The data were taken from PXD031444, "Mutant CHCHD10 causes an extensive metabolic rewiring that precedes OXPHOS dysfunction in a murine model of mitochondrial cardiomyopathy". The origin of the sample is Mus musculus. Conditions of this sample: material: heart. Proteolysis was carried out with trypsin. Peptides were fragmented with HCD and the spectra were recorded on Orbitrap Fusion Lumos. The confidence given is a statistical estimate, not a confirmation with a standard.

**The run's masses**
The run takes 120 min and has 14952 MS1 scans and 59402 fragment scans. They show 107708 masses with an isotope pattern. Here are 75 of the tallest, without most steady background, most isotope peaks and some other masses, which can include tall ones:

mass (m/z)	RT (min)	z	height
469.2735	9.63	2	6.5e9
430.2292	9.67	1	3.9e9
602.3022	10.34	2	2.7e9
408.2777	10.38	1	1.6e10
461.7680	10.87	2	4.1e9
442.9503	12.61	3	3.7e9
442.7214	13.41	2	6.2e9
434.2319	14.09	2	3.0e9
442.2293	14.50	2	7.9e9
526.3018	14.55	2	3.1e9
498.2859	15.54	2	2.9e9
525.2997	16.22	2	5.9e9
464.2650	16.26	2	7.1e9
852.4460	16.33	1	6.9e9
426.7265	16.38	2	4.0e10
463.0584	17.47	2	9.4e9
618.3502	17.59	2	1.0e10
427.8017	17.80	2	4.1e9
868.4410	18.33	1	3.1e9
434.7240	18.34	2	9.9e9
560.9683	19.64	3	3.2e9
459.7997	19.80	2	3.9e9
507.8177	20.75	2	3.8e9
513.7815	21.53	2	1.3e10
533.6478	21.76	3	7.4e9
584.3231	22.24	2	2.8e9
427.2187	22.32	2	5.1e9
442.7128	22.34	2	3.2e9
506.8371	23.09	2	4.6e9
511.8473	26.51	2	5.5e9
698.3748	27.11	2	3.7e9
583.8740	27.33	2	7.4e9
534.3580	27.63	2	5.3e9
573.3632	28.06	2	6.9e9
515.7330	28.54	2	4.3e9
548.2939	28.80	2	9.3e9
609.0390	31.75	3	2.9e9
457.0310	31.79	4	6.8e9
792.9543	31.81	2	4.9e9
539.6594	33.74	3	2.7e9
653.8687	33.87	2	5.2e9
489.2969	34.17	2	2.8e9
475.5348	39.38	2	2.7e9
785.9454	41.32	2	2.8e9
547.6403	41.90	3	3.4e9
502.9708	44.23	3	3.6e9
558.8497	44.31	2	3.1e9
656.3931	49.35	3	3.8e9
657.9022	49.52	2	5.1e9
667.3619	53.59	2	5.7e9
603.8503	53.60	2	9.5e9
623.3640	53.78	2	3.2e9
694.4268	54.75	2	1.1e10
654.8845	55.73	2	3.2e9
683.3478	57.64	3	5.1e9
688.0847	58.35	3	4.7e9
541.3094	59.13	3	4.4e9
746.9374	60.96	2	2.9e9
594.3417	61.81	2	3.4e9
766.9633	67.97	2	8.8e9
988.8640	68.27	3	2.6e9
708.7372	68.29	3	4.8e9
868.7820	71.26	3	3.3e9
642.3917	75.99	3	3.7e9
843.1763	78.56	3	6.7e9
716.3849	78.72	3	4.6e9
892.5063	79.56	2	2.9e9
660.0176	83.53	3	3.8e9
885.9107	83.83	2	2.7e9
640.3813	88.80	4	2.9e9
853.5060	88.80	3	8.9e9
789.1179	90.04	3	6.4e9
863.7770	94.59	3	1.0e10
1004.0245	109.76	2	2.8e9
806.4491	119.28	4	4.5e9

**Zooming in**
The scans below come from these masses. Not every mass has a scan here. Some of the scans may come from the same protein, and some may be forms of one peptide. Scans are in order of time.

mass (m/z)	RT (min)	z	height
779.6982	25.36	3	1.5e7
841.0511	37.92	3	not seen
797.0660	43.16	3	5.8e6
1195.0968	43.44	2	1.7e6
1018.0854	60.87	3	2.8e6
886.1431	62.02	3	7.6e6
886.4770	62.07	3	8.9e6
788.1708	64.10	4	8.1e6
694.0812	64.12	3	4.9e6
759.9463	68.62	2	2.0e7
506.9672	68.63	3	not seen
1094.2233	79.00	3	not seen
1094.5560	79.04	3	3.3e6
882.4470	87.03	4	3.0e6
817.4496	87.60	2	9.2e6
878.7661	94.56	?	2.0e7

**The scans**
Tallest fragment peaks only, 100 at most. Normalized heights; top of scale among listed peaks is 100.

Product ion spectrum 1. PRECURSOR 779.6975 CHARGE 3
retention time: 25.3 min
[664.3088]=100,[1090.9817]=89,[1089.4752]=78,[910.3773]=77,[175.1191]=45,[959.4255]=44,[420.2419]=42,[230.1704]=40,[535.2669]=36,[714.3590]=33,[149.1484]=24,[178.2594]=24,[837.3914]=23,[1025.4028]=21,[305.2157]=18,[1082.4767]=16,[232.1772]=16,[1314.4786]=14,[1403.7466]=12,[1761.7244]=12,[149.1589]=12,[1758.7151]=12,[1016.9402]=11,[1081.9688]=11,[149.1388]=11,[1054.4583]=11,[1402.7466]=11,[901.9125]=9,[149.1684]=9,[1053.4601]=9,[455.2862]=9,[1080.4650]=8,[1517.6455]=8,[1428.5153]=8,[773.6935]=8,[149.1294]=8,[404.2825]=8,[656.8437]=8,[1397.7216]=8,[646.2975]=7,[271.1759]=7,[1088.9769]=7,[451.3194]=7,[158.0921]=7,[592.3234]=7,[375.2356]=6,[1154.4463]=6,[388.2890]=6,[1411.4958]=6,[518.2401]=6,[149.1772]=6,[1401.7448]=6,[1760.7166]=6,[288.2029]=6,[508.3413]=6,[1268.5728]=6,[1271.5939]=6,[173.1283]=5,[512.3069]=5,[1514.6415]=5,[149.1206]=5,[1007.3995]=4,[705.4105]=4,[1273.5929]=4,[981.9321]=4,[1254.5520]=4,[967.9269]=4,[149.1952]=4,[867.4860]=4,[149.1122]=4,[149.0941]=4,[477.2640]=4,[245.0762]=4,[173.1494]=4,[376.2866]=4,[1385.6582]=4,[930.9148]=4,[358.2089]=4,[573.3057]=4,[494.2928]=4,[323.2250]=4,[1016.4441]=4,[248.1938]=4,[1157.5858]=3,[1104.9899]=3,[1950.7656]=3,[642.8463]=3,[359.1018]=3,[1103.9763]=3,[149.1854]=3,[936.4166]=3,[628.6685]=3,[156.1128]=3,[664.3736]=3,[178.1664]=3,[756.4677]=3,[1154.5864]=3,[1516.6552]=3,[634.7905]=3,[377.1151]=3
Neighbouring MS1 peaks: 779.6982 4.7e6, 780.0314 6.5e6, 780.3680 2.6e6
Ions assigned: y(1) 175.1191, y(2) 288.2029, y(3) 375.2356, y(4) 535.2669, y(5) 664.3088, y(7) 910.3773, y(8) 1025.4028, y(9) 1154.4463, y(10) 1314.4786, y(11) 1428.5153, y(12) 2+ 930.9148, y(13) 2+ 959.4255, b(1) 420.2419, b(2) 477.2640, b(3) 2+ 455.2862, b(4) 2+ 512.3069, b(5) 2+ 592.3234, b(6) 2+ 656.8437, b(7) 2+ 714.3590, b(9) 2+ 837.3914, b(10) 2+ 901.9125, b(11) 2+ 981.9321, y(1)-NH3 158.0921, y(2)-NH3 271.1759, y(3)-NH3 358.2089, y(4)-NH3 518.2401, y(5)-H2O 646.2975, y(8)-H2O 1007.3995, y(11)-NH3 1411.4958, b(12)-H2O 2+ 1016.4441, b(12)-NH3 2+ 1016.9402, parent-H2O 3+ 773.6935, int ED 245.0762, int EC(+57.02)S-H2O 359.1018, int EC(+57.02)S 377.1151, intact tag 305.2157
Call: (+304.21)-DGK(+304.21)NC(+57.02)EDMDEC(+57.02)SIR 99%
Source protein: Fibrillin-1 (Fbn1, Q61554)

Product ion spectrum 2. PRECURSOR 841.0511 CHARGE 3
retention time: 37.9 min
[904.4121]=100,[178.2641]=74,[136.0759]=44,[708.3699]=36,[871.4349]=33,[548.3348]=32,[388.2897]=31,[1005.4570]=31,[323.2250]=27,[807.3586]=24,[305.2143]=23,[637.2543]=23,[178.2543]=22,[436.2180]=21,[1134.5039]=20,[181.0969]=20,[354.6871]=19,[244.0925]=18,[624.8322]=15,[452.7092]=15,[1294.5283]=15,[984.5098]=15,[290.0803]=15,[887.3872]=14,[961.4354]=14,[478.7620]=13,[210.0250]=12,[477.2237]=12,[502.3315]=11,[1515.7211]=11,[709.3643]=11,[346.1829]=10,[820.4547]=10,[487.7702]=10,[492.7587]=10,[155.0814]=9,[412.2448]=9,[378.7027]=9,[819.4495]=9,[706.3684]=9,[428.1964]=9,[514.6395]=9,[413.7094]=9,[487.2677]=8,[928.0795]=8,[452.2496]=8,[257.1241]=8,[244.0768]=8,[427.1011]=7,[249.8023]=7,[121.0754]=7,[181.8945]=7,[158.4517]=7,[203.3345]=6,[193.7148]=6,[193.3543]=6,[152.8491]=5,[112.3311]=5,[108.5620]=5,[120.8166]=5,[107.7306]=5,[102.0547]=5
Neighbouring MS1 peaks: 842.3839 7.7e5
Ions assigned: y(3) 346.1829, y(4) 477.2237, y(5) 637.2543, y(7) 807.3586, y(8) 904.4121, y(8) 2+ 452.7092, y(9) 1005.4570, y(10) 1134.5039, y(11) 1294.5283, b(3) 2+ 378.7027, b(4) 871.4349, b(4) 2+ 436.2180, b(5) 984.5098, b(5) 2+ 492.7587, y(8)-NH3 887.3872, int PGIC(+57.02) 428.1964, int C(+57.02)K(+304.21)D 708.3699, immonium E 102.0547, immonium Y 136.0759, intact tag 305.2143
Call: YC(+57.02)K(+304.21)DINEC(+57.02)ETPGIC(+57.02)MNGR 99%
Source protein: Fibrillin-1 (Fbn1, Q61554)

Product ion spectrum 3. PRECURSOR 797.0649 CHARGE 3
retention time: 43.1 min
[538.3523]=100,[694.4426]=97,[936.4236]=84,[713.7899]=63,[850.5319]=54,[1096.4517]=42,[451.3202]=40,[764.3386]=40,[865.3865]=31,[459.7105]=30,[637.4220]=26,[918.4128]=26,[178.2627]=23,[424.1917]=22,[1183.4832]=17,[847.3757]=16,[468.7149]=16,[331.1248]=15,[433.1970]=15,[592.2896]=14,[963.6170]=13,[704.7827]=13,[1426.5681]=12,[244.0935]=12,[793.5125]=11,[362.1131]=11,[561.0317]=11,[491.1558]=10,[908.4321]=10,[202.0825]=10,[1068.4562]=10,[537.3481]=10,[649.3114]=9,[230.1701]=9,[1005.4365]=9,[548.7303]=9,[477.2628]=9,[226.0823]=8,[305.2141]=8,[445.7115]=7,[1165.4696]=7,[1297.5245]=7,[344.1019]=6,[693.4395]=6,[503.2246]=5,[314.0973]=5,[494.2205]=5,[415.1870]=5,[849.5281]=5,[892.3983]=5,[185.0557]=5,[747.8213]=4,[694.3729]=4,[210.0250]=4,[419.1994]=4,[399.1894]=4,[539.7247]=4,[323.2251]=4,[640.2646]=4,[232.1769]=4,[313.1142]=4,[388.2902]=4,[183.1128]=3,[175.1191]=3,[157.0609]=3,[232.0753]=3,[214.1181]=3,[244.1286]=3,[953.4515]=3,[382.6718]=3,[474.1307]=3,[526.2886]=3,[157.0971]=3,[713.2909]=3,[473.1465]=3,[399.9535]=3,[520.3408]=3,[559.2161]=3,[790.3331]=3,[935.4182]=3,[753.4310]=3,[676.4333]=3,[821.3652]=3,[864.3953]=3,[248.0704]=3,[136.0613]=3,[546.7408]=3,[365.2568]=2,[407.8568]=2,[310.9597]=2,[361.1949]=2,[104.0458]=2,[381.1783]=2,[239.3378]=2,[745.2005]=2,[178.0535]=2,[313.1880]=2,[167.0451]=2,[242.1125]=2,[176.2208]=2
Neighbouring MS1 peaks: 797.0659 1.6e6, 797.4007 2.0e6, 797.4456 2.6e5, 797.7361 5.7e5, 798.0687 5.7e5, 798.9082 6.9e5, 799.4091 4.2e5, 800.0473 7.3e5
Ions assigned: y(1) 451.3202, y(2) 538.3523, y(3) 637.4220, y(4) 694.4426, y(5) 793.5125, y(6) 850.5319, y(7) 963.6170, b(2) 477.2628, b(3) 592.2896, b(4) 649.3114, b(5) 764.3386, b(6) 865.3865, b(7) 936.4236, b(8) 1096.4517, b(9) 1183.4832, b(10) 1297.5245, b(11) 1426.5681, y(2)-H2O 520.3408, y(4)-H2O 676.4333, b(6)-H2O 847.3757, b(7)-H2O 918.4128, b(9)-H2O 1165.4696, a(7) 908.4321, a(8) 1068.4562, int GV 157.0971, int SN 202.0825, int GVG 214.1181, int NE-H2O 226.0823, int AC(+57.02) 232.0753, int NE 244.0935, int GVS 244.1286, int C(+57.02)S 248.0704, int SNE-H2O 313.1142, int GVGV 313.1880, int SNE 331.1248, int C(+57.02)SN-H2O 344.1019, int C(+57.02)SN 362.1131, int C(+57.02)SNE 491.1558, intact tag 305.2141
Call: (+304.21)-GDN(+0.98)GDTAC(+57.02)SNEIGVGVSK(+304.21) 99%
Source protein: Fibrillin-1 (Fbn1, Q61554)

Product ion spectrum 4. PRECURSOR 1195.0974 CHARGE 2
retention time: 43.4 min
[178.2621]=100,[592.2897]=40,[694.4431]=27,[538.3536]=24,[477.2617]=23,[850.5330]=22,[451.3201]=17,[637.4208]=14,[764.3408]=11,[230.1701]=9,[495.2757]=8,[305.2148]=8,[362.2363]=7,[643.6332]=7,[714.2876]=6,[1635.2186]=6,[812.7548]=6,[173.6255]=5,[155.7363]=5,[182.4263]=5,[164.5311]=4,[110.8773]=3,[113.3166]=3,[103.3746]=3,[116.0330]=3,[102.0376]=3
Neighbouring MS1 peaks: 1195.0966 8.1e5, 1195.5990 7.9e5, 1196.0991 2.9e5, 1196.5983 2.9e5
The same neutral mass as scan 3, at another charge and at about the same time. Recurring here: that scan's b(2), b(3), b(5), y(1), y(2), y(3), y(4) and y(6).
Ions assigned: y(1) 451.3201, y(2) 538.3536, y(3) 637.4208, y(4) 694.4431, y(6) 850.5330, b(1) 362.2363, b(2) 477.2617, b(3) 592.2897, b(5) 764.3408, intact tag 305.2148
Call: (+304.21)-GDN(+0.98)GDTAC(+57.02)SNEIGVGVSK(+304.21) 90%
Source protein: Fibrillin-1 (Fbn1, Q61554)

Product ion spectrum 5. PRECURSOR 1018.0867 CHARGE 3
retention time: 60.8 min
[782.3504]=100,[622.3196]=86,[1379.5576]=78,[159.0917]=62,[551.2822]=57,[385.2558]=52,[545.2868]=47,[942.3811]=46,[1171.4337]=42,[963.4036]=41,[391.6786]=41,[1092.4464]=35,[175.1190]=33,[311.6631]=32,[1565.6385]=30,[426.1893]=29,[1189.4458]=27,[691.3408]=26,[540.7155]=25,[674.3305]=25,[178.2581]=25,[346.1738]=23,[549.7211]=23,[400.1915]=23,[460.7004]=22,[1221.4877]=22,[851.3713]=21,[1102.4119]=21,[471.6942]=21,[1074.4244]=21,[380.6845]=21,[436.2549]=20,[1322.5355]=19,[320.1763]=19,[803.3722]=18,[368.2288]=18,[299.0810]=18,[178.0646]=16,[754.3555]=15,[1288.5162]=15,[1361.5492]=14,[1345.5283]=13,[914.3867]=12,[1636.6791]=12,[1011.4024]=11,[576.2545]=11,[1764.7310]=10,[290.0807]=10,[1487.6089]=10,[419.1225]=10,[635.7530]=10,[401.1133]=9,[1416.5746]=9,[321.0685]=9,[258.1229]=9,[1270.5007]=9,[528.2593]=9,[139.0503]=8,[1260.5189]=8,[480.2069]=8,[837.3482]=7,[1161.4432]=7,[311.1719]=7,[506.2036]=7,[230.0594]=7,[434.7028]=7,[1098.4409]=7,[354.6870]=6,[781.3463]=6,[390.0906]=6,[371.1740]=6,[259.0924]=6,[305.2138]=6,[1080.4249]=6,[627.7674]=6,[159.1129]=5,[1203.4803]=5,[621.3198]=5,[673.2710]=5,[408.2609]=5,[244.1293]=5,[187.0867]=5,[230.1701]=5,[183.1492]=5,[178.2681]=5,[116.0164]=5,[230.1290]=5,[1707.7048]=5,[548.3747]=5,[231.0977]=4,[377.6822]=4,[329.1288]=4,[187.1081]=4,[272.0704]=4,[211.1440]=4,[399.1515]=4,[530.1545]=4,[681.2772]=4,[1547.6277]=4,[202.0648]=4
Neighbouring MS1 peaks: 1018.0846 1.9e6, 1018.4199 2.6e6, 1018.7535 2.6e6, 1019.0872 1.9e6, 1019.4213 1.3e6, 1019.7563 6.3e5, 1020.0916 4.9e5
Ions assigned: y(1) 175.1190, y(3) 385.2558, y(4) 545.2868, y(5) 674.3305, y(6) 803.3722, y(7) 963.4036, y(8) 1092.4464, y(9) 1221.4877, y(10) 1322.5355, y(11) 1379.5576, y(12) 1565.6385, y(13) 1636.6791, y(14) 1707.7048, y(15) 1764.7310, b(1) 436.2549, b(2) 551.2822, b(3) 622.3196, b(4) 782.3504, b(5) 942.3811, b(6) 1102.4119, b(7) 1189.4458, b(8) 1288.5162, b(9) 1345.5283, b(10) 1416.5746, b(11) 1487.6089, y(3)-NH3 368.2288, y(4)-NH3 528.2593, y(9)-H2O 1203.4803, y(11)-H2O 1361.5492, y(11)-H2O 2+ 681.2772, y(12)-H2O 1547.6277, b(7)-H2O 1171.4337, b(8)-H2O 1270.5007, a(1) 408.2609, a(4) 754.3555, a(5) 914.3867, a(7) 1161.4432, a(8) 1260.5189, int SV-CO 159.1129, int PL-CO 183.1492, int SV 187.1081, int PL 211.1440, int AW-CO 230.1290, int TE 231.0977, int SVG 244.1293, int AW 258.1229, int EE 259.0924, int EC(+57.02)-H2O 272.0704, int EC(+57.02) 290.0807, int C(+57.02)C(+57.02) 321.0685, int C(+57.02)PL 371.1740, int EEC(+57.02)-H2O 401.1133, int EEC(+57.02) 419.1225, immonium W 159.0917, intact tag 305.2138
Call: (+304.21)-MDAC(+57.02)C(+57.02)C(+57.02)SVGAAWGTEEC(+57.02)EEC(+57.02)PLR 99%
Source protein: Fibrillin-1 (Fbn1, Q61554)

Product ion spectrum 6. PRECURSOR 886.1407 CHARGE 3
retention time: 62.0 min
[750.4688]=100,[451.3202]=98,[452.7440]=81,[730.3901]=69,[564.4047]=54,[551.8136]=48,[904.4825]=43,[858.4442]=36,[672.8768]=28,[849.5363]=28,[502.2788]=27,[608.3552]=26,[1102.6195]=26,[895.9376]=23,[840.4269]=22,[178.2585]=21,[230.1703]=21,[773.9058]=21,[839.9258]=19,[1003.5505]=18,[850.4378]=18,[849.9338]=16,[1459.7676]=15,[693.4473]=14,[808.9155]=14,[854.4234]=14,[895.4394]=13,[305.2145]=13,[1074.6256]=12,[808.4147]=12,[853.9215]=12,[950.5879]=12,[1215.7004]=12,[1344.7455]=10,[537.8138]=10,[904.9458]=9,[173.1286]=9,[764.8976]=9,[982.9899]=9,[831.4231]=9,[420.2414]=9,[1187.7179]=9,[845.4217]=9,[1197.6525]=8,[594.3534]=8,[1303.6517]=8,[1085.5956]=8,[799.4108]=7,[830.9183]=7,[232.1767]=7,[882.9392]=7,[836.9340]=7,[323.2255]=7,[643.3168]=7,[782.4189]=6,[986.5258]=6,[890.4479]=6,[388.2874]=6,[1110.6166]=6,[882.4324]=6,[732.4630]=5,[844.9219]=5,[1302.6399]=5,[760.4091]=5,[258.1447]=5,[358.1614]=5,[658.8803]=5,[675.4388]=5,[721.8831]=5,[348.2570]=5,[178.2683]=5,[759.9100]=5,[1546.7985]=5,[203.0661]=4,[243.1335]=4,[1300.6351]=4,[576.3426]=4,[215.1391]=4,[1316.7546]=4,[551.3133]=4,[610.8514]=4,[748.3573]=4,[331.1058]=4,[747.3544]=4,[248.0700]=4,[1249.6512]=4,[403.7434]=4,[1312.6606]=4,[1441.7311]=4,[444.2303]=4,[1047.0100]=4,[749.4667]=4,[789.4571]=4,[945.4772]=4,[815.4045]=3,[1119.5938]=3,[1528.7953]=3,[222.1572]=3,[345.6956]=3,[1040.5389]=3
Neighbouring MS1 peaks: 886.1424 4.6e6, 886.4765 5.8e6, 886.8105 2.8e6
Ions assigned: y(1) 451.3202, y(2) 564.4047, y(3) 693.4473, y(4) 750.4688, y(5) 849.5363, y(6) 950.5879, y(7) 1110.6166, y(8) 1197.6525, b(1) 420.2414, b(2) 576.3426, b(3) 2+ 345.6956, b(4) 789.4571, b(5) 904.4825, b(5) 2+ 452.7440, b(6) 1003.5505, b(6) 2+ 502.2788, b(7) 1102.6195, b(7) 2+ 551.8136, b(8) 1215.7004, b(8) 2+ 608.3552, b(9) 1344.7455, b(9) 2+ 672.8768, b(10) 1459.7676, b(10) 2+ 730.3901, b(11) 1546.7985, b(11) 2+ 773.9058, b(12) 2+ 853.9215, b(16) 2+ 1047.0100, y(3)-H2O 675.4388, y(4)-H2O 732.4630, b(5)-NH3 2+ 444.2303, b(6)-NH3 986.5258, b(7)-NH3 1085.5956, b(10)-NH3 2+ 721.8831, b(11)-H2O 1528.7953, b(11)-H2O 2+ 764.8976, b(12)-H2O 2+ 844.9219, b(13)-H2O 2+ 895.4394, b(13)-NH3 2+ 895.9376, a(7) 1074.6256, a(9) 1316.7546, int DS 203.0661, int LE-CO 215.1391, int LE 243.1335, int SC(+57.02) 248.0700, int TVG 258.1447, int LED 358.1614, intact tag 305.2145, b(12)-H2O 2+ iso1 845.4217, b(12) 2+ iso1 854.4234
Call: (+304.21)-DRNVDVVLEDSC(+57.02)TVGEIK(+304.21) 99%
Source protein: FAS-associated factor 1 (Faf1, P54731)

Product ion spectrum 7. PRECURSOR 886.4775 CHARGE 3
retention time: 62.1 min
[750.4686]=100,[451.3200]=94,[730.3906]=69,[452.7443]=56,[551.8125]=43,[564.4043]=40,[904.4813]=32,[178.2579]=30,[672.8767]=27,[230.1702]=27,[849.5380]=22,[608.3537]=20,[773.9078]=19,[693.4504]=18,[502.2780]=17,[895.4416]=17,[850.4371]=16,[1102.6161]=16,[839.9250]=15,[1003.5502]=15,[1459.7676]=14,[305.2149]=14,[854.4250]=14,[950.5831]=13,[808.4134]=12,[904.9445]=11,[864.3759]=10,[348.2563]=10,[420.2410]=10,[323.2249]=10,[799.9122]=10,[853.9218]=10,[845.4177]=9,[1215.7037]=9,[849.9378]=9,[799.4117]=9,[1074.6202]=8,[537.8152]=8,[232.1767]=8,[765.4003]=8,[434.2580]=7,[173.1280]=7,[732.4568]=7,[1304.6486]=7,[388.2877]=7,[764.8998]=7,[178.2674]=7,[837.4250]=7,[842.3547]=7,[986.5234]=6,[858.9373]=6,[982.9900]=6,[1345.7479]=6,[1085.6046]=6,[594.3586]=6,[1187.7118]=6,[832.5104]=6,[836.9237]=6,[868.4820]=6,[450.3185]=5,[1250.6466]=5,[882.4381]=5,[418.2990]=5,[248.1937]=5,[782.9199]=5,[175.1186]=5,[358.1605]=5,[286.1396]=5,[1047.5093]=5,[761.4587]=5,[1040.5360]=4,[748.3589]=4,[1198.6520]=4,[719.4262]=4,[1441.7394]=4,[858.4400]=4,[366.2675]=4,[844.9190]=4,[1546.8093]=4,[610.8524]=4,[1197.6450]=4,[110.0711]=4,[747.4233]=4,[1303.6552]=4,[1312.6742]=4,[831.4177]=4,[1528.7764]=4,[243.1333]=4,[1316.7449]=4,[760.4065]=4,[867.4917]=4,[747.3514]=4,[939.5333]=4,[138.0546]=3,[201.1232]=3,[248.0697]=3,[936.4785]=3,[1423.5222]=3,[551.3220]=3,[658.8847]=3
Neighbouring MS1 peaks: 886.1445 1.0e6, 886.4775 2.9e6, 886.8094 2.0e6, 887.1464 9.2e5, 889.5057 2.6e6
Ions assigned: y(1) 451.3200, y(2) 564.4043, y(3) 693.4504, y(4) 750.4686, y(5) 849.5380, y(6) 950.5831, y(8) 1197.6450, y(9) 1312.6742, b(1) 420.2410, b(5) 904.4813, b(5) 2+ 452.7443, b(6) 1003.5502, b(6) 2+ 502.2780, b(7) 1102.6161, b(7) 2+ 551.8125, b(8) 1215.7037, b(8) 2+ 608.3537, b(9) 2+ 672.8767, b(10) 1459.7676, b(10) 2+ 730.3906, b(11) 1546.8093, b(11) 2+ 773.9078, b(12) 2+ 853.9218, y(4)-H2O 732.4568, y(5)-NH3 832.5104, b(6)-NH3 986.5234, b(11)-H2O 2+ 764.8998, b(12)-H2O 2+ 844.9190, b(13)-H2O 2+ 895.4416, a(7) 1074.6202, a(8) 1187.7118, int TV-CO 173.1280, int TV 201.1232, int LE 243.1333, int SC(+57.02) 248.0697, int VGE 286.1396, int LED 358.1605, intact tag 305.2149, b(11)-H2O 2+ iso1 765.4003, b(12)-H2O 2+ iso1 845.4177, b(12) 2+ iso1 854.4250, y(8) iso1 1198.6520
Call: (+304.21)-DRNVDVVLEDSC(+57.02)TVGEIK(+304.21) as its M+1 isotope 99%
Source protein: FAS-associated factor 1 (Faf1, P54731)

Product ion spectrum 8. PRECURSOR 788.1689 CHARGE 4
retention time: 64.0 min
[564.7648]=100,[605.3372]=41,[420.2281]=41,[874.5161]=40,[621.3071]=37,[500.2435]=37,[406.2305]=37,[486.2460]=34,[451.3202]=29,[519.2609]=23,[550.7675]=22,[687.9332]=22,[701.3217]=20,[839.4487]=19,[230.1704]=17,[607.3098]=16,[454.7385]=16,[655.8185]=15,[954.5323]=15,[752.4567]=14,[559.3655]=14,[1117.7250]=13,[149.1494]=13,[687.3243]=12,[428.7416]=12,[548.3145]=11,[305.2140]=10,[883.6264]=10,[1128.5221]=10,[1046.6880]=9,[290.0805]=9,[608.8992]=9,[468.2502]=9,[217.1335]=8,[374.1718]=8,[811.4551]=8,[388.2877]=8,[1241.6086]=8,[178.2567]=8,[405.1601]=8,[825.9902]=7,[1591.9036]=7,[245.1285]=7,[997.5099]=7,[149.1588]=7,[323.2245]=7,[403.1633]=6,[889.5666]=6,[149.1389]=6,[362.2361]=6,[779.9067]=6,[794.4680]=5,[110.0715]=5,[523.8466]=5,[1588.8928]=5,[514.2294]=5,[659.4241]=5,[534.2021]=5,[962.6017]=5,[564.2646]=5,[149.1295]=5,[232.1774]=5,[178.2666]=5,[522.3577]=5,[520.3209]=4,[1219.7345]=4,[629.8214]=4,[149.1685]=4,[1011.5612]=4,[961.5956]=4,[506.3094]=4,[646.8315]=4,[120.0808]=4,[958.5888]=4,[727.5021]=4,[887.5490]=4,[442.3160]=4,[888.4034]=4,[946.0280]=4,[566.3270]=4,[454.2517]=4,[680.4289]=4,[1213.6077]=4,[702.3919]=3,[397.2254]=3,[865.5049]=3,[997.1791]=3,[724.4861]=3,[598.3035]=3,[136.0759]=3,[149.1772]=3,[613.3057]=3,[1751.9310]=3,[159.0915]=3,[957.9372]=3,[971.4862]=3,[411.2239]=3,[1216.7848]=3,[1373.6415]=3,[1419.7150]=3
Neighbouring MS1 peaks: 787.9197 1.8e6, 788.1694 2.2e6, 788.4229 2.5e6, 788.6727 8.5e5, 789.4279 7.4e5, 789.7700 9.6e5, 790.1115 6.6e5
Ions assigned: y(1) 451.3202, y(2) 883.6264, y(2) 2+ 442.3160, y(3) 1046.6880, y(3) 2+ 523.8466, y(4) 1117.7250, y(4) 2+ 559.3655, y(5) 1216.7848, y(5) 2+ 608.8992, y(6) 2+ 659.4241, y(7) 2+ 687.9332, y(8) 2+ 752.4567, y(9) 2+ 825.9902, y(10) 2+ 874.5161, y(11) 2+ 954.5323, b(1) 362.2361, b(2) 548.3145, b(3) 605.3372, b(4) 702.3919, b(5) 839.4487, b(5) 2+ 420.2281, b(6) 2+ 500.2435, b(7) 1128.5221, b(7) 2+ 564.7648, b(8) 1241.6086, b(8) 2+ 621.3071, b(9) 2+ 701.3217, y(10)-H2O 2+ 865.5049, b(5)-H2O 2+ 411.2239, b(14)-H2O 2+ 957.9372, a(2) 520.3209, a(5) 811.4551, a(8) 1213.6077, int PF-CO 217.1335, int PF 245.1285, int C(+57.02)E 290.0805, int PFE 374.1718, int C(+57.02)EI 403.1633, int C(+57.02)PF 405.1601, int C(+57.02)PFE 534.2021, immonium H 110.0715, immonium F 120.0808, immonium Y 136.0759, immonium W 159.0915, intact tag 305.2140
Call: (+304.21)-GWGPHC(+57.02)EIC(+57.02)PFEGTVAYK(+304.21)K(+304.21) as its M+1 isotope 99%
Source protein: Fibrillin-1 (Fbn1, Q61554)

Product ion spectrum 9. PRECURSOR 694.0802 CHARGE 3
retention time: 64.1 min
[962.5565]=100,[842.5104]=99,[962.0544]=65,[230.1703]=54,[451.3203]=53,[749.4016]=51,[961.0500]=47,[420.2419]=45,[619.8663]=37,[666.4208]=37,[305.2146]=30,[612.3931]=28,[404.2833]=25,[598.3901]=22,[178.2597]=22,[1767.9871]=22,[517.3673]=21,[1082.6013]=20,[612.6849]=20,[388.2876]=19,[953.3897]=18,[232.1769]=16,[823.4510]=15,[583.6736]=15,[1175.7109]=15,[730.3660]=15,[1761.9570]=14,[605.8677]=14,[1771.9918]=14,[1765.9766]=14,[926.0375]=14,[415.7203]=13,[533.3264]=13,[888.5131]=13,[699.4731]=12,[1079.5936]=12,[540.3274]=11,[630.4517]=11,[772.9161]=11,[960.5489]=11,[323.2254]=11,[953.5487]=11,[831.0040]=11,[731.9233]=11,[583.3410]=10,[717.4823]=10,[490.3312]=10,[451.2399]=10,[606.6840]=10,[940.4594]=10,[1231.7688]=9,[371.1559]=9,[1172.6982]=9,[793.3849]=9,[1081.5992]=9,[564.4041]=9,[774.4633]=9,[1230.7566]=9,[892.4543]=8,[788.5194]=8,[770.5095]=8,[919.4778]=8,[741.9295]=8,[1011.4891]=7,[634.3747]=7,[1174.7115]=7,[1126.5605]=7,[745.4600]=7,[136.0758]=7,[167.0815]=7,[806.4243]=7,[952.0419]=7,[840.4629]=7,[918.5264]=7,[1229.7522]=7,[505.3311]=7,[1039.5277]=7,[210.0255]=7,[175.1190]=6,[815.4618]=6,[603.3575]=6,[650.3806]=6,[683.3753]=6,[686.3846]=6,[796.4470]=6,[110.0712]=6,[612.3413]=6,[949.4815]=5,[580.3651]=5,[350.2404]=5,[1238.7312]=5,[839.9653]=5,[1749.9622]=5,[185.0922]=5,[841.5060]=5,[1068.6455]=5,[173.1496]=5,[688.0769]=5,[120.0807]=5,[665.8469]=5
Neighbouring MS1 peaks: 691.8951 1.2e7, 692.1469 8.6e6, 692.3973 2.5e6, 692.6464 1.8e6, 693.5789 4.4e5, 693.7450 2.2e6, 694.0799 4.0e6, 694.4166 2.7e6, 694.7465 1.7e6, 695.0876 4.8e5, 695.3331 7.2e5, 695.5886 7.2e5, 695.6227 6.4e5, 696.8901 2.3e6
Ions assigned: y(1) 451.3203, y(2) 598.3901, y(3) 745.4600, y(4) 842.5104, y(6) 2+ 666.4208, y(8) 2+ 774.4633, y(9) 2+ 831.0040, b(1) 420.2419, b(2) 533.3264, b(3) 634.3747, b(4) 749.4016, b(5) 806.4243, b(6) 1238.7312, b(6) 2+ 619.8663, b(8) 2+ 741.9295, b(9) 2+ 815.4618, a(2) 505.3311, parent-H2O 3+ 688.0769, immonium F 120.0807, intact tag 305.2146
Call: (+304.21)-DITN(+0.98)GK(+304.21)PFFK(+304.21) 99%
Source protein: Fibrillin-1 (Fbn1, Q61554)

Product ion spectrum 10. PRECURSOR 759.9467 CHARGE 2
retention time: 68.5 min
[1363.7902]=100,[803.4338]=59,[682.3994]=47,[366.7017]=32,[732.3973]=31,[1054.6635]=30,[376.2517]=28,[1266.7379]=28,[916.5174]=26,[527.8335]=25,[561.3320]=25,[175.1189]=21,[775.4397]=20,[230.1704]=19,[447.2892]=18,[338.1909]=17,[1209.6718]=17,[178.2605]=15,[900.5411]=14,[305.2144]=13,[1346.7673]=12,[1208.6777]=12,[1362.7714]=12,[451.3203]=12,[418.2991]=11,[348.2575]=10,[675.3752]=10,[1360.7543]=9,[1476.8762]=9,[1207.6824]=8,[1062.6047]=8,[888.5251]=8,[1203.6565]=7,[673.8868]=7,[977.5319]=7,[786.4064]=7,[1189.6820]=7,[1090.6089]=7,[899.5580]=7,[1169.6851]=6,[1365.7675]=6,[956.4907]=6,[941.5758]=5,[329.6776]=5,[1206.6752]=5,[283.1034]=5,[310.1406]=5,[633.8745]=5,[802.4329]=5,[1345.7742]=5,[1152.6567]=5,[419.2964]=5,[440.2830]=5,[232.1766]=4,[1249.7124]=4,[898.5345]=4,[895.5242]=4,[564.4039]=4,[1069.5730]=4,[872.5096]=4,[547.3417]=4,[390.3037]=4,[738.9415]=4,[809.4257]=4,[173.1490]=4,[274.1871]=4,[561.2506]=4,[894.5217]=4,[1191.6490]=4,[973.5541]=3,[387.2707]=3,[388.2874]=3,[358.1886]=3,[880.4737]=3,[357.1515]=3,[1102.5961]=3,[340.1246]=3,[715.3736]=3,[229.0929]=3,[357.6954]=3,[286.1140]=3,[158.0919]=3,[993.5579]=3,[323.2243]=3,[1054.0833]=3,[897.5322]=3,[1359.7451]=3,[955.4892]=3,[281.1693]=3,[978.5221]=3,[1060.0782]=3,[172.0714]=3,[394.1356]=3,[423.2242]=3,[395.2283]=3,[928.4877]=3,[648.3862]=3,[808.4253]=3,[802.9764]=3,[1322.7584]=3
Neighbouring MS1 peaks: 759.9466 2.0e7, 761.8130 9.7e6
Ions assigned: y(1) 451.3203, y(2) 564.4039, b(1) 418.2991, b(2) 547.3417, b(3) 648.3862, b(4) 808.4253, b(5) 955.4892, a(1) 390.3037, intact tag 305.2144
Call: (+304.21)-LETC(+57.02)FLK(+304.21) 90%
Source protein: Fibrillin-1 (Fbn1, Q61554)

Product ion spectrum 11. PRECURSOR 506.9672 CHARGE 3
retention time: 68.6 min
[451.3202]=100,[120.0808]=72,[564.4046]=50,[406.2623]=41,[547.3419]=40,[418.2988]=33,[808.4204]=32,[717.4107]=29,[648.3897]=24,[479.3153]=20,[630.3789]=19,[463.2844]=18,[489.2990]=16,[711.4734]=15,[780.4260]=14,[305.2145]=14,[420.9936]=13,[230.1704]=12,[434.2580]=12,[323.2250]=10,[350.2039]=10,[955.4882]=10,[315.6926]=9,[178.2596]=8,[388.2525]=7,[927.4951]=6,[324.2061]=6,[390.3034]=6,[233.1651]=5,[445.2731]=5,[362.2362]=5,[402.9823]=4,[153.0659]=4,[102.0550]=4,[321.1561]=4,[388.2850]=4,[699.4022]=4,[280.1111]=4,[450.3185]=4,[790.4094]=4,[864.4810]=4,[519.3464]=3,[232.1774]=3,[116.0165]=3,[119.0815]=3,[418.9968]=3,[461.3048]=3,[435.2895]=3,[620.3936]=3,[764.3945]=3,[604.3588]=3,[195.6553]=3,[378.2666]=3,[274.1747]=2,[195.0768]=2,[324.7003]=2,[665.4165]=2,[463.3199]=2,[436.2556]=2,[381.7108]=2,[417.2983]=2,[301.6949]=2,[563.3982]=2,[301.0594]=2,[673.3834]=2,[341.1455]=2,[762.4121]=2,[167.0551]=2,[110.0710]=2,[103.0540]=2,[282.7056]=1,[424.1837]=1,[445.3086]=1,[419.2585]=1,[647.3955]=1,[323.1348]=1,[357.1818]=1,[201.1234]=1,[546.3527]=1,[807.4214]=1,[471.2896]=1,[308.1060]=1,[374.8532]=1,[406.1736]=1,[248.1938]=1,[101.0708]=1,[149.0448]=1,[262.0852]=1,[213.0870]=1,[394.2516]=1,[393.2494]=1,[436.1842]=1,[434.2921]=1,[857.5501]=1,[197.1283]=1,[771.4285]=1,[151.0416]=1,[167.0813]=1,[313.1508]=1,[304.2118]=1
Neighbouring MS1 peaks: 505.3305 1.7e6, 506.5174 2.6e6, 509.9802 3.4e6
The same neutral mass as scan 10, at another charge and at about the same time. Shared peaks include that scan's b(1), b(2), b(3), b(4), b(5), y(1) and y(2).
Ions assigned: y(1) 451.3202, y(2) 564.4046, y(2) 2+ 282.7056, y(3) 711.4734, y(4) 2+ 436.2556, b(1) 418.2988, b(2) 547.3419, b(3) 648.3897, b(4) 808.4204, b(5) 955.4882, y(1)-NH3 434.2921, b(3)-H2O 630.3789, b(4)-H2O 790.4094, a(1) 390.3034, a(2) 519.3464, a(3) 620.3936, a(4) 780.4260, a(5) 927.4951, int TC(+57.02) 262.0852, int C(+57.02)F-CO 280.1111, int C(+57.02)F 308.1060, immonium E 102.0550, immonium F 120.0808, intact tag 305.2145
Call: (+304.21)-LETC(+57.02)FLK(+304.21) 99%
Source protein: Fibrillin-1 (Fbn1, Q61554)

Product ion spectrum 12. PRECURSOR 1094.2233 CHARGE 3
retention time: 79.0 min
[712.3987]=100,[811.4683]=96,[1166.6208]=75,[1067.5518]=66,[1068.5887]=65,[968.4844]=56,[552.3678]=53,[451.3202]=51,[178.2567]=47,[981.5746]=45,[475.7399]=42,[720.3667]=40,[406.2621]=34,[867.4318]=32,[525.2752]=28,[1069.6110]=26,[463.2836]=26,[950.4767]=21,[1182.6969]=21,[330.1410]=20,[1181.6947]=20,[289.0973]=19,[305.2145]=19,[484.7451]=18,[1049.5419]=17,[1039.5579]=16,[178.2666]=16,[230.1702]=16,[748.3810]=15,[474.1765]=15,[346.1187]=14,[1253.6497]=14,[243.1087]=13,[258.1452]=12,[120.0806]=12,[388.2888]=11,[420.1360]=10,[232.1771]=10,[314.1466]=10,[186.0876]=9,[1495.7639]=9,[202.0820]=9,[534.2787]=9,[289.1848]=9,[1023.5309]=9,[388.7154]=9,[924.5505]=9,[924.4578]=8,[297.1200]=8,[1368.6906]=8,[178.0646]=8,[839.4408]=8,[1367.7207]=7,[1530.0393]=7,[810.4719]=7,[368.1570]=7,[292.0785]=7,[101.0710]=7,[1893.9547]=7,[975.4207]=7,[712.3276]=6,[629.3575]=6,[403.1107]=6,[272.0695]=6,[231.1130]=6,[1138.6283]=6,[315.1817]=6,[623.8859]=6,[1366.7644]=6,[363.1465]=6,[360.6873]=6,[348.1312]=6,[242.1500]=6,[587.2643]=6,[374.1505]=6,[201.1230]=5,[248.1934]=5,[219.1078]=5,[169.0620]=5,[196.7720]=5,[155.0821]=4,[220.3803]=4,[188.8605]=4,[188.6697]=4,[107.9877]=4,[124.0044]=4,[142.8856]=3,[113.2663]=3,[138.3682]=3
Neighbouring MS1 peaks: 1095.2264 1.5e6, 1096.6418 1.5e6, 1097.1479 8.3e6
Ions assigned: y(1) 451.3202, y(2) 552.3678, y(3) 712.3987, y(4) 811.4683, y(5) 924.5505, y(6) 981.5746, y(8) 1181.6947, y(10) 1366.7644, b(1) 406.2621, b(2) 463.2836, b(4) 720.3667, b(5) 867.4318, b(6) 968.4844, b(7) 1067.5518, b(8) 1166.6208, b(9) 1253.6497, b(11) 1495.7639, b(6)-H2O 950.4767, b(7)-H2O 1049.5419, a(5) 839.4408, a(7) 1039.5579, a(8) 1138.6283, int GP 155.0821, int QG 186.0876, int TV 201.1230, int SN 202.0820, int QL 242.1500, int NQ 243.1087, int LSG 258.1452, int C(+57.02)Q 289.0973, int MC(+57.02) 292.0785, int QGQ 314.1466, int SNQ 330.1410, int C(+57.02)QG 346.1187, int NQM 374.1505, int QMC(+57.02) 420.1360, int C(+57.02)QGQ 474.1765, immonium Q 101.0710, immonium F 120.0806, intact tag 305.2145, y(8) iso1 1182.6969
Call: (+304.21)-TGPC(+57.02)FTVVSNQMC(+57.02)QGQLSGIVC(+57.02)TK(+304.21) 99%
Source protein: Fibrillin-1 (Fbn1, Q61554)

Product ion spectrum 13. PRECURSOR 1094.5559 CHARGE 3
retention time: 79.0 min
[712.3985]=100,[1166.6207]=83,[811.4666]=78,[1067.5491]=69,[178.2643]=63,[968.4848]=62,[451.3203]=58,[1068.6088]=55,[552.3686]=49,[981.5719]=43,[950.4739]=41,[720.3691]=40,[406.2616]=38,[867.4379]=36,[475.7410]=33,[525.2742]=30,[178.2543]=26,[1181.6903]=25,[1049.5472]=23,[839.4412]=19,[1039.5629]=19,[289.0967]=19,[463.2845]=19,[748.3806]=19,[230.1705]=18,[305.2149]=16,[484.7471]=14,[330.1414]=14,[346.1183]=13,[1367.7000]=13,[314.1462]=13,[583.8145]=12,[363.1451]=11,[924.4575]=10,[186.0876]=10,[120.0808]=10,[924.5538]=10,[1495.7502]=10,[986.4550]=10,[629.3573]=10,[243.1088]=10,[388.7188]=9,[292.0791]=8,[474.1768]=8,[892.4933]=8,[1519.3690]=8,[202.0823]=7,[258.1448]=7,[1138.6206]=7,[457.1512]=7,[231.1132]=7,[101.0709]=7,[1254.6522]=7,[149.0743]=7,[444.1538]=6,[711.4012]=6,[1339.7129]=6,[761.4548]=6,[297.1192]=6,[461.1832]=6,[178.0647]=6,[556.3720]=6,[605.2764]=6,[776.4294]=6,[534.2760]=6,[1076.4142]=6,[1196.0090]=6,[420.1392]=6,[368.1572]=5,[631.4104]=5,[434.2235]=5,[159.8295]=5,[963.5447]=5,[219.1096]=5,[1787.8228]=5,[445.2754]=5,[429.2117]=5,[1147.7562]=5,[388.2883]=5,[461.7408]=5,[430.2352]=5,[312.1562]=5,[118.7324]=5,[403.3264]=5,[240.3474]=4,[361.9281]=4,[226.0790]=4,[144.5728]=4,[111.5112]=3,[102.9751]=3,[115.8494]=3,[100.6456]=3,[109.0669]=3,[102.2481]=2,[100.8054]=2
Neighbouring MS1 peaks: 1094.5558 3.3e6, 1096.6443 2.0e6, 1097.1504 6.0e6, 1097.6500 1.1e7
Ions assigned: y(1) 451.3203, y(2) 552.3686, y(3) 712.3985, y(4) 811.4666, y(5) 924.5538, y(6) 981.5719, y(7) 1068.6088, y(8) 1181.6903, b(1) 406.2616, b(2) 463.2845, b(4) 720.3691, b(5) 867.4379, b(6) 968.4848, b(7) 1067.5491, b(8) 1166.6207, b(10) 1367.7000, b(11) 1495.7502, b(2)-H2O 445.2754, b(6)-H2O 950.4739, b(7)-H2O 1049.5472, a(5) 839.4412, a(7) 1039.5629, a(8) 1138.6206, int QG 186.0876, int SN 202.0823, int NQ 243.1088, int LSG 258.1448, int C(+57.02)Q 289.0967, int MC(+57.02) 292.0791, int QGQ 314.1462, int SNQ 330.1414, int C(+57.02)QG 346.1183, int QMC(+57.02) 420.1392, int VSNQ 429.2117, int SNQM 461.1832, int C(+57.02)QGQ 474.1768, int PC(+57.02)FTV 605.2764, immonium Q 101.0709, immonium F 120.0808, intact tag 305.2149
Call: (+304.21)-TGPC(+57.02)FTVVSNQMC(+57.02)QGQLSGIVC(+57.02)TK(+304.21) as its M+1 isotope 98%
Source protein: Fibrillin-1 (Fbn1, Q61554)

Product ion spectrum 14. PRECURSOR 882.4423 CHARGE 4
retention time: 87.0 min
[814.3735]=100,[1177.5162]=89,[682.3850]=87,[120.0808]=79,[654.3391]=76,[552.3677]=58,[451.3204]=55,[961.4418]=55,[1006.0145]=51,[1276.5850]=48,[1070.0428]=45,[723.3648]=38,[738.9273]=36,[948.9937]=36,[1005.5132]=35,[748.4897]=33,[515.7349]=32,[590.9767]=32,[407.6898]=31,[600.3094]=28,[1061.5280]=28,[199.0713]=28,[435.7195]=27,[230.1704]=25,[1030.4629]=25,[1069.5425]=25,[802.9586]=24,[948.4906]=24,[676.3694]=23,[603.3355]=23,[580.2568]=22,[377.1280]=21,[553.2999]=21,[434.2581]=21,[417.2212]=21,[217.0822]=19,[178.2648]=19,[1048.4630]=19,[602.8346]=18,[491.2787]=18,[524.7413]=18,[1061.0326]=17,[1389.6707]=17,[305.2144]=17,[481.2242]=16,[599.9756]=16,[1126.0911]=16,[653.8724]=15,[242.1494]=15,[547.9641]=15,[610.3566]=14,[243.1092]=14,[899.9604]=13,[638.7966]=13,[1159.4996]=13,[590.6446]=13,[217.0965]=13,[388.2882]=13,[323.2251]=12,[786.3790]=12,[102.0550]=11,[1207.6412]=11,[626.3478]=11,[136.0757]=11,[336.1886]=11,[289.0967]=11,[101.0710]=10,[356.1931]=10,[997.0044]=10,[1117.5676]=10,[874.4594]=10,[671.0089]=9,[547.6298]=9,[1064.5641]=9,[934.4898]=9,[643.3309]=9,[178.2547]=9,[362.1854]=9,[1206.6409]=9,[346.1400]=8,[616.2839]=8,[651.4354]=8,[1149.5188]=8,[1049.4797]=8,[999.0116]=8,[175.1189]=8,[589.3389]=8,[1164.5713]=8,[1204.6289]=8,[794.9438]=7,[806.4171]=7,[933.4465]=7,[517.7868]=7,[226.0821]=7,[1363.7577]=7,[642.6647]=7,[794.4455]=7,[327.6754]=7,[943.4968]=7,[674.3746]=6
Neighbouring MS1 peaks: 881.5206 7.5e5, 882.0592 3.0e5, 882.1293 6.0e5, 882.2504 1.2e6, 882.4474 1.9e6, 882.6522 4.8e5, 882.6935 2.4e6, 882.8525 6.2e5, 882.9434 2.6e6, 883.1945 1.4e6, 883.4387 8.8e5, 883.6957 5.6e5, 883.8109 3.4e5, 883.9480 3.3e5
Ions assigned: y(1) 451.3204, y(2) 552.3677, y(3) 651.4354, y(4) 748.4897, y(8) 2+ 610.3566, y(9) 2+ 653.8724, y(10) 1363.7577, y(10) 2+ 682.3850, y(11) 2+ 738.9273, y(12) 2+ 802.9586, y(14) 2+ 948.4906, y(15) 2+ 1005.5132, y(16) 2+ 1069.5425, y(17) 2+ 1126.0911, b(1) 434.2581, b(2) 491.2787, b(3) 654.3391, b(4) 814.3735, b(5) 961.4418, b(7) 1177.5162, b(8) 1276.5850, b(9) 1389.6707, y(12)-NH3 2+ 794.4455, y(13)-NH3 2+ 874.4594, y(15)-NH3 2+ 997.0044, y(16)-NH3 2+ 1061.0326, y(17)-NH3 2+ 1117.5676, b(6)-H2O 1030.4629, b(7)-H2O 1159.4996, a(3) 626.3478, a(4) 786.3790, a(5) 933.4465, a(7) 1149.5188, int SE-H2O 199.0713, int SE 217.0822, int LQ 242.1494, int QN 243.1092, int C(+57.02)Q 289.0967, int LQN 356.1931, immonium Q 101.0710, immonium E 102.0550, immonium F 120.0808, immonium Y 136.0757, intact tag 305.2144, y(12)-NH3 2+ iso1 794.9438, y(14) 2+ iso1 948.9937, y(15) 2+ iso1 1006.0145, y(16)-NH3 2+ iso1 1061.5280, y(16) 2+ iso1 1070.0428
Call: (+304.21)-EGYC(+57.02)FSEVLQNMC(+57.02)QIGSSNRNPVTK(+304.21) 99%
Source protein: Fibrillin-1 (Fbn1, Q61554)

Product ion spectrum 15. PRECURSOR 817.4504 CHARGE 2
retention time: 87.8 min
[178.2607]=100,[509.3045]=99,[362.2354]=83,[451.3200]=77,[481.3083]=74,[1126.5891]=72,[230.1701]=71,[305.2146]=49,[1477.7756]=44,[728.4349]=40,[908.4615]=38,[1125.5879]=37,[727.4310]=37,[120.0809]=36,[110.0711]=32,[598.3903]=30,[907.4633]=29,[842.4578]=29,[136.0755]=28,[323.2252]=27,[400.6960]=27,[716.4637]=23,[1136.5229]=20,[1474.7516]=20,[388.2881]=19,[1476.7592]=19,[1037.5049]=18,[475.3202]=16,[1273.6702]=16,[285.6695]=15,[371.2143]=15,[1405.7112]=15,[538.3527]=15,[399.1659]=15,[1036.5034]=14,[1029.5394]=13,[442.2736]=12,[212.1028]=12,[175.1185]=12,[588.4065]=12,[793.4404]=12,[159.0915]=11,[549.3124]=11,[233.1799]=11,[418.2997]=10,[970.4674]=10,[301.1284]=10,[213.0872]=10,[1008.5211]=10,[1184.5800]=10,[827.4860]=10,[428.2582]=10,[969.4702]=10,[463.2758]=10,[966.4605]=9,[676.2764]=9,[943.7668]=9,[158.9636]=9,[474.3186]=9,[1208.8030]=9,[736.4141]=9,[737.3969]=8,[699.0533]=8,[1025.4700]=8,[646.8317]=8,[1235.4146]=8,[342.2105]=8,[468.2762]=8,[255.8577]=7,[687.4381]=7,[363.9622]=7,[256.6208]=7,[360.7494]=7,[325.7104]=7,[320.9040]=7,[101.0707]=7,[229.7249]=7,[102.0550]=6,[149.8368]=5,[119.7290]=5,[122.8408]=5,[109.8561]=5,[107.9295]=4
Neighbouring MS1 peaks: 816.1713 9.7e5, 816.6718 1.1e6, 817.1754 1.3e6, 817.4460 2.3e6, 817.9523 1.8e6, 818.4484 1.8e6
Ions assigned: y(1) 451.3200, y(2) 598.3903, y(3) 727.4310, y(4) 842.4578, y(6) 1125.5879, b(1) 362.2354, b(2) 509.3045, b(5) 907.4633, b(6) 1036.5034, a(2) 481.3083, int PWD 399.1659, immonium E 102.0550, immonium F 120.0809, immonium W 159.0915, intact tag 305.2146, b(6) iso1 1037.5049
Call: (+304.21)-GFPWDEFK(+304.21) 99%
Source protein: FAS-associated factor 1 (Faf1, P54731)

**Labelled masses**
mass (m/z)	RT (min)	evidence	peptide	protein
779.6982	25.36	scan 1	(+304.21)-DGK(+304.21)NC(+57.02)EDMDEC(+57.02)SIR	Fbn1
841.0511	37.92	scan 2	YC(+57.02)K(+304.21)DINEC(+57.02)ETPGIC(+57.02)MNGR	Fbn1
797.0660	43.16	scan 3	(+304.21)-GDN(+0.98)GDTAC(+57.02)SNEIGVGVSK(+304.21)	Fbn1
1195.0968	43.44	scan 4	(+304.21)-GDN(+0.98)GDTAC(+57.02)SNEIGVGVSK(+304.21)	Fbn1
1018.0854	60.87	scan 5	(+304.21)-MDAC(+57.02)C(+57.02)C(+57.02)SVGAAWGTEEC(+57.02)EEC(+57.02)PLR	Fbn1
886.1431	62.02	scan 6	(+304.21)-DRNVDVVLEDSC(+57.02)TVGEIK(+304.21)	Faf1
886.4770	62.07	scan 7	(+304.21)-DRNVDVVLEDSC(+57.02)TVGEIK(+304.21) as its M+1 isotope	Faf1
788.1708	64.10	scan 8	(+304.21)-GWGPHC(+57.02)EIC(+57.02)PFEGTVAYK(+304.21)K(+304.21) as its M+1 isotope	Fbn1
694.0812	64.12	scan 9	(+304.21)-DITN(+0.98)GK(+304.21)PFFK(+304.21)	Fbn1
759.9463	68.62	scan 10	(+304.21)-LETC(+57.02)FLK(+304.21)	Fbn1
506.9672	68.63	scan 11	(+304.21)-LETC(+57.02)FLK(+304.21)	Fbn1
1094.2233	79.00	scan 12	(+304.21)-TGPC(+57.02)FTVVSNQMC(+57.02)QGQLSGIVC(+57.02)TK(+304.21)	Fbn1
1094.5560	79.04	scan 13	(+304.21)-TGPC(+57.02)FTVVSNQMC(+57.02)QGQLSGIVC(+57.02)TK(+304.21) as its M+1 isotope	Fbn1
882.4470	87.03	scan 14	(+304.21)-EGYC(+57.02)FSEVLQNMC(+57.02)QIGSSNRNPVTK(+304.21)	Fbn1
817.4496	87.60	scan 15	(+304.21)-GFPWDEFK(+304.21)	Faf1
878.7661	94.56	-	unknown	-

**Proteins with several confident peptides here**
- Scans 1, 2, 3, 4, 5, 8, 9, 10, 11, 12, 13 and 14: 9 peptides of Fibrillin-1 (Fbn1, Q61554). These scans cover residues 183-206, 568-581, 612-629, 957-963, 979-1001, 1020-1029, 1544-1561, 2338-2362 and 2372-2390 of its 2873 residues.
- Scans 6, 7 and 15: 2 peptides of FAS-associated factor 1 (Faf1, P54731). These scans cover residues 108-125 and 606-613 of its 649 residues.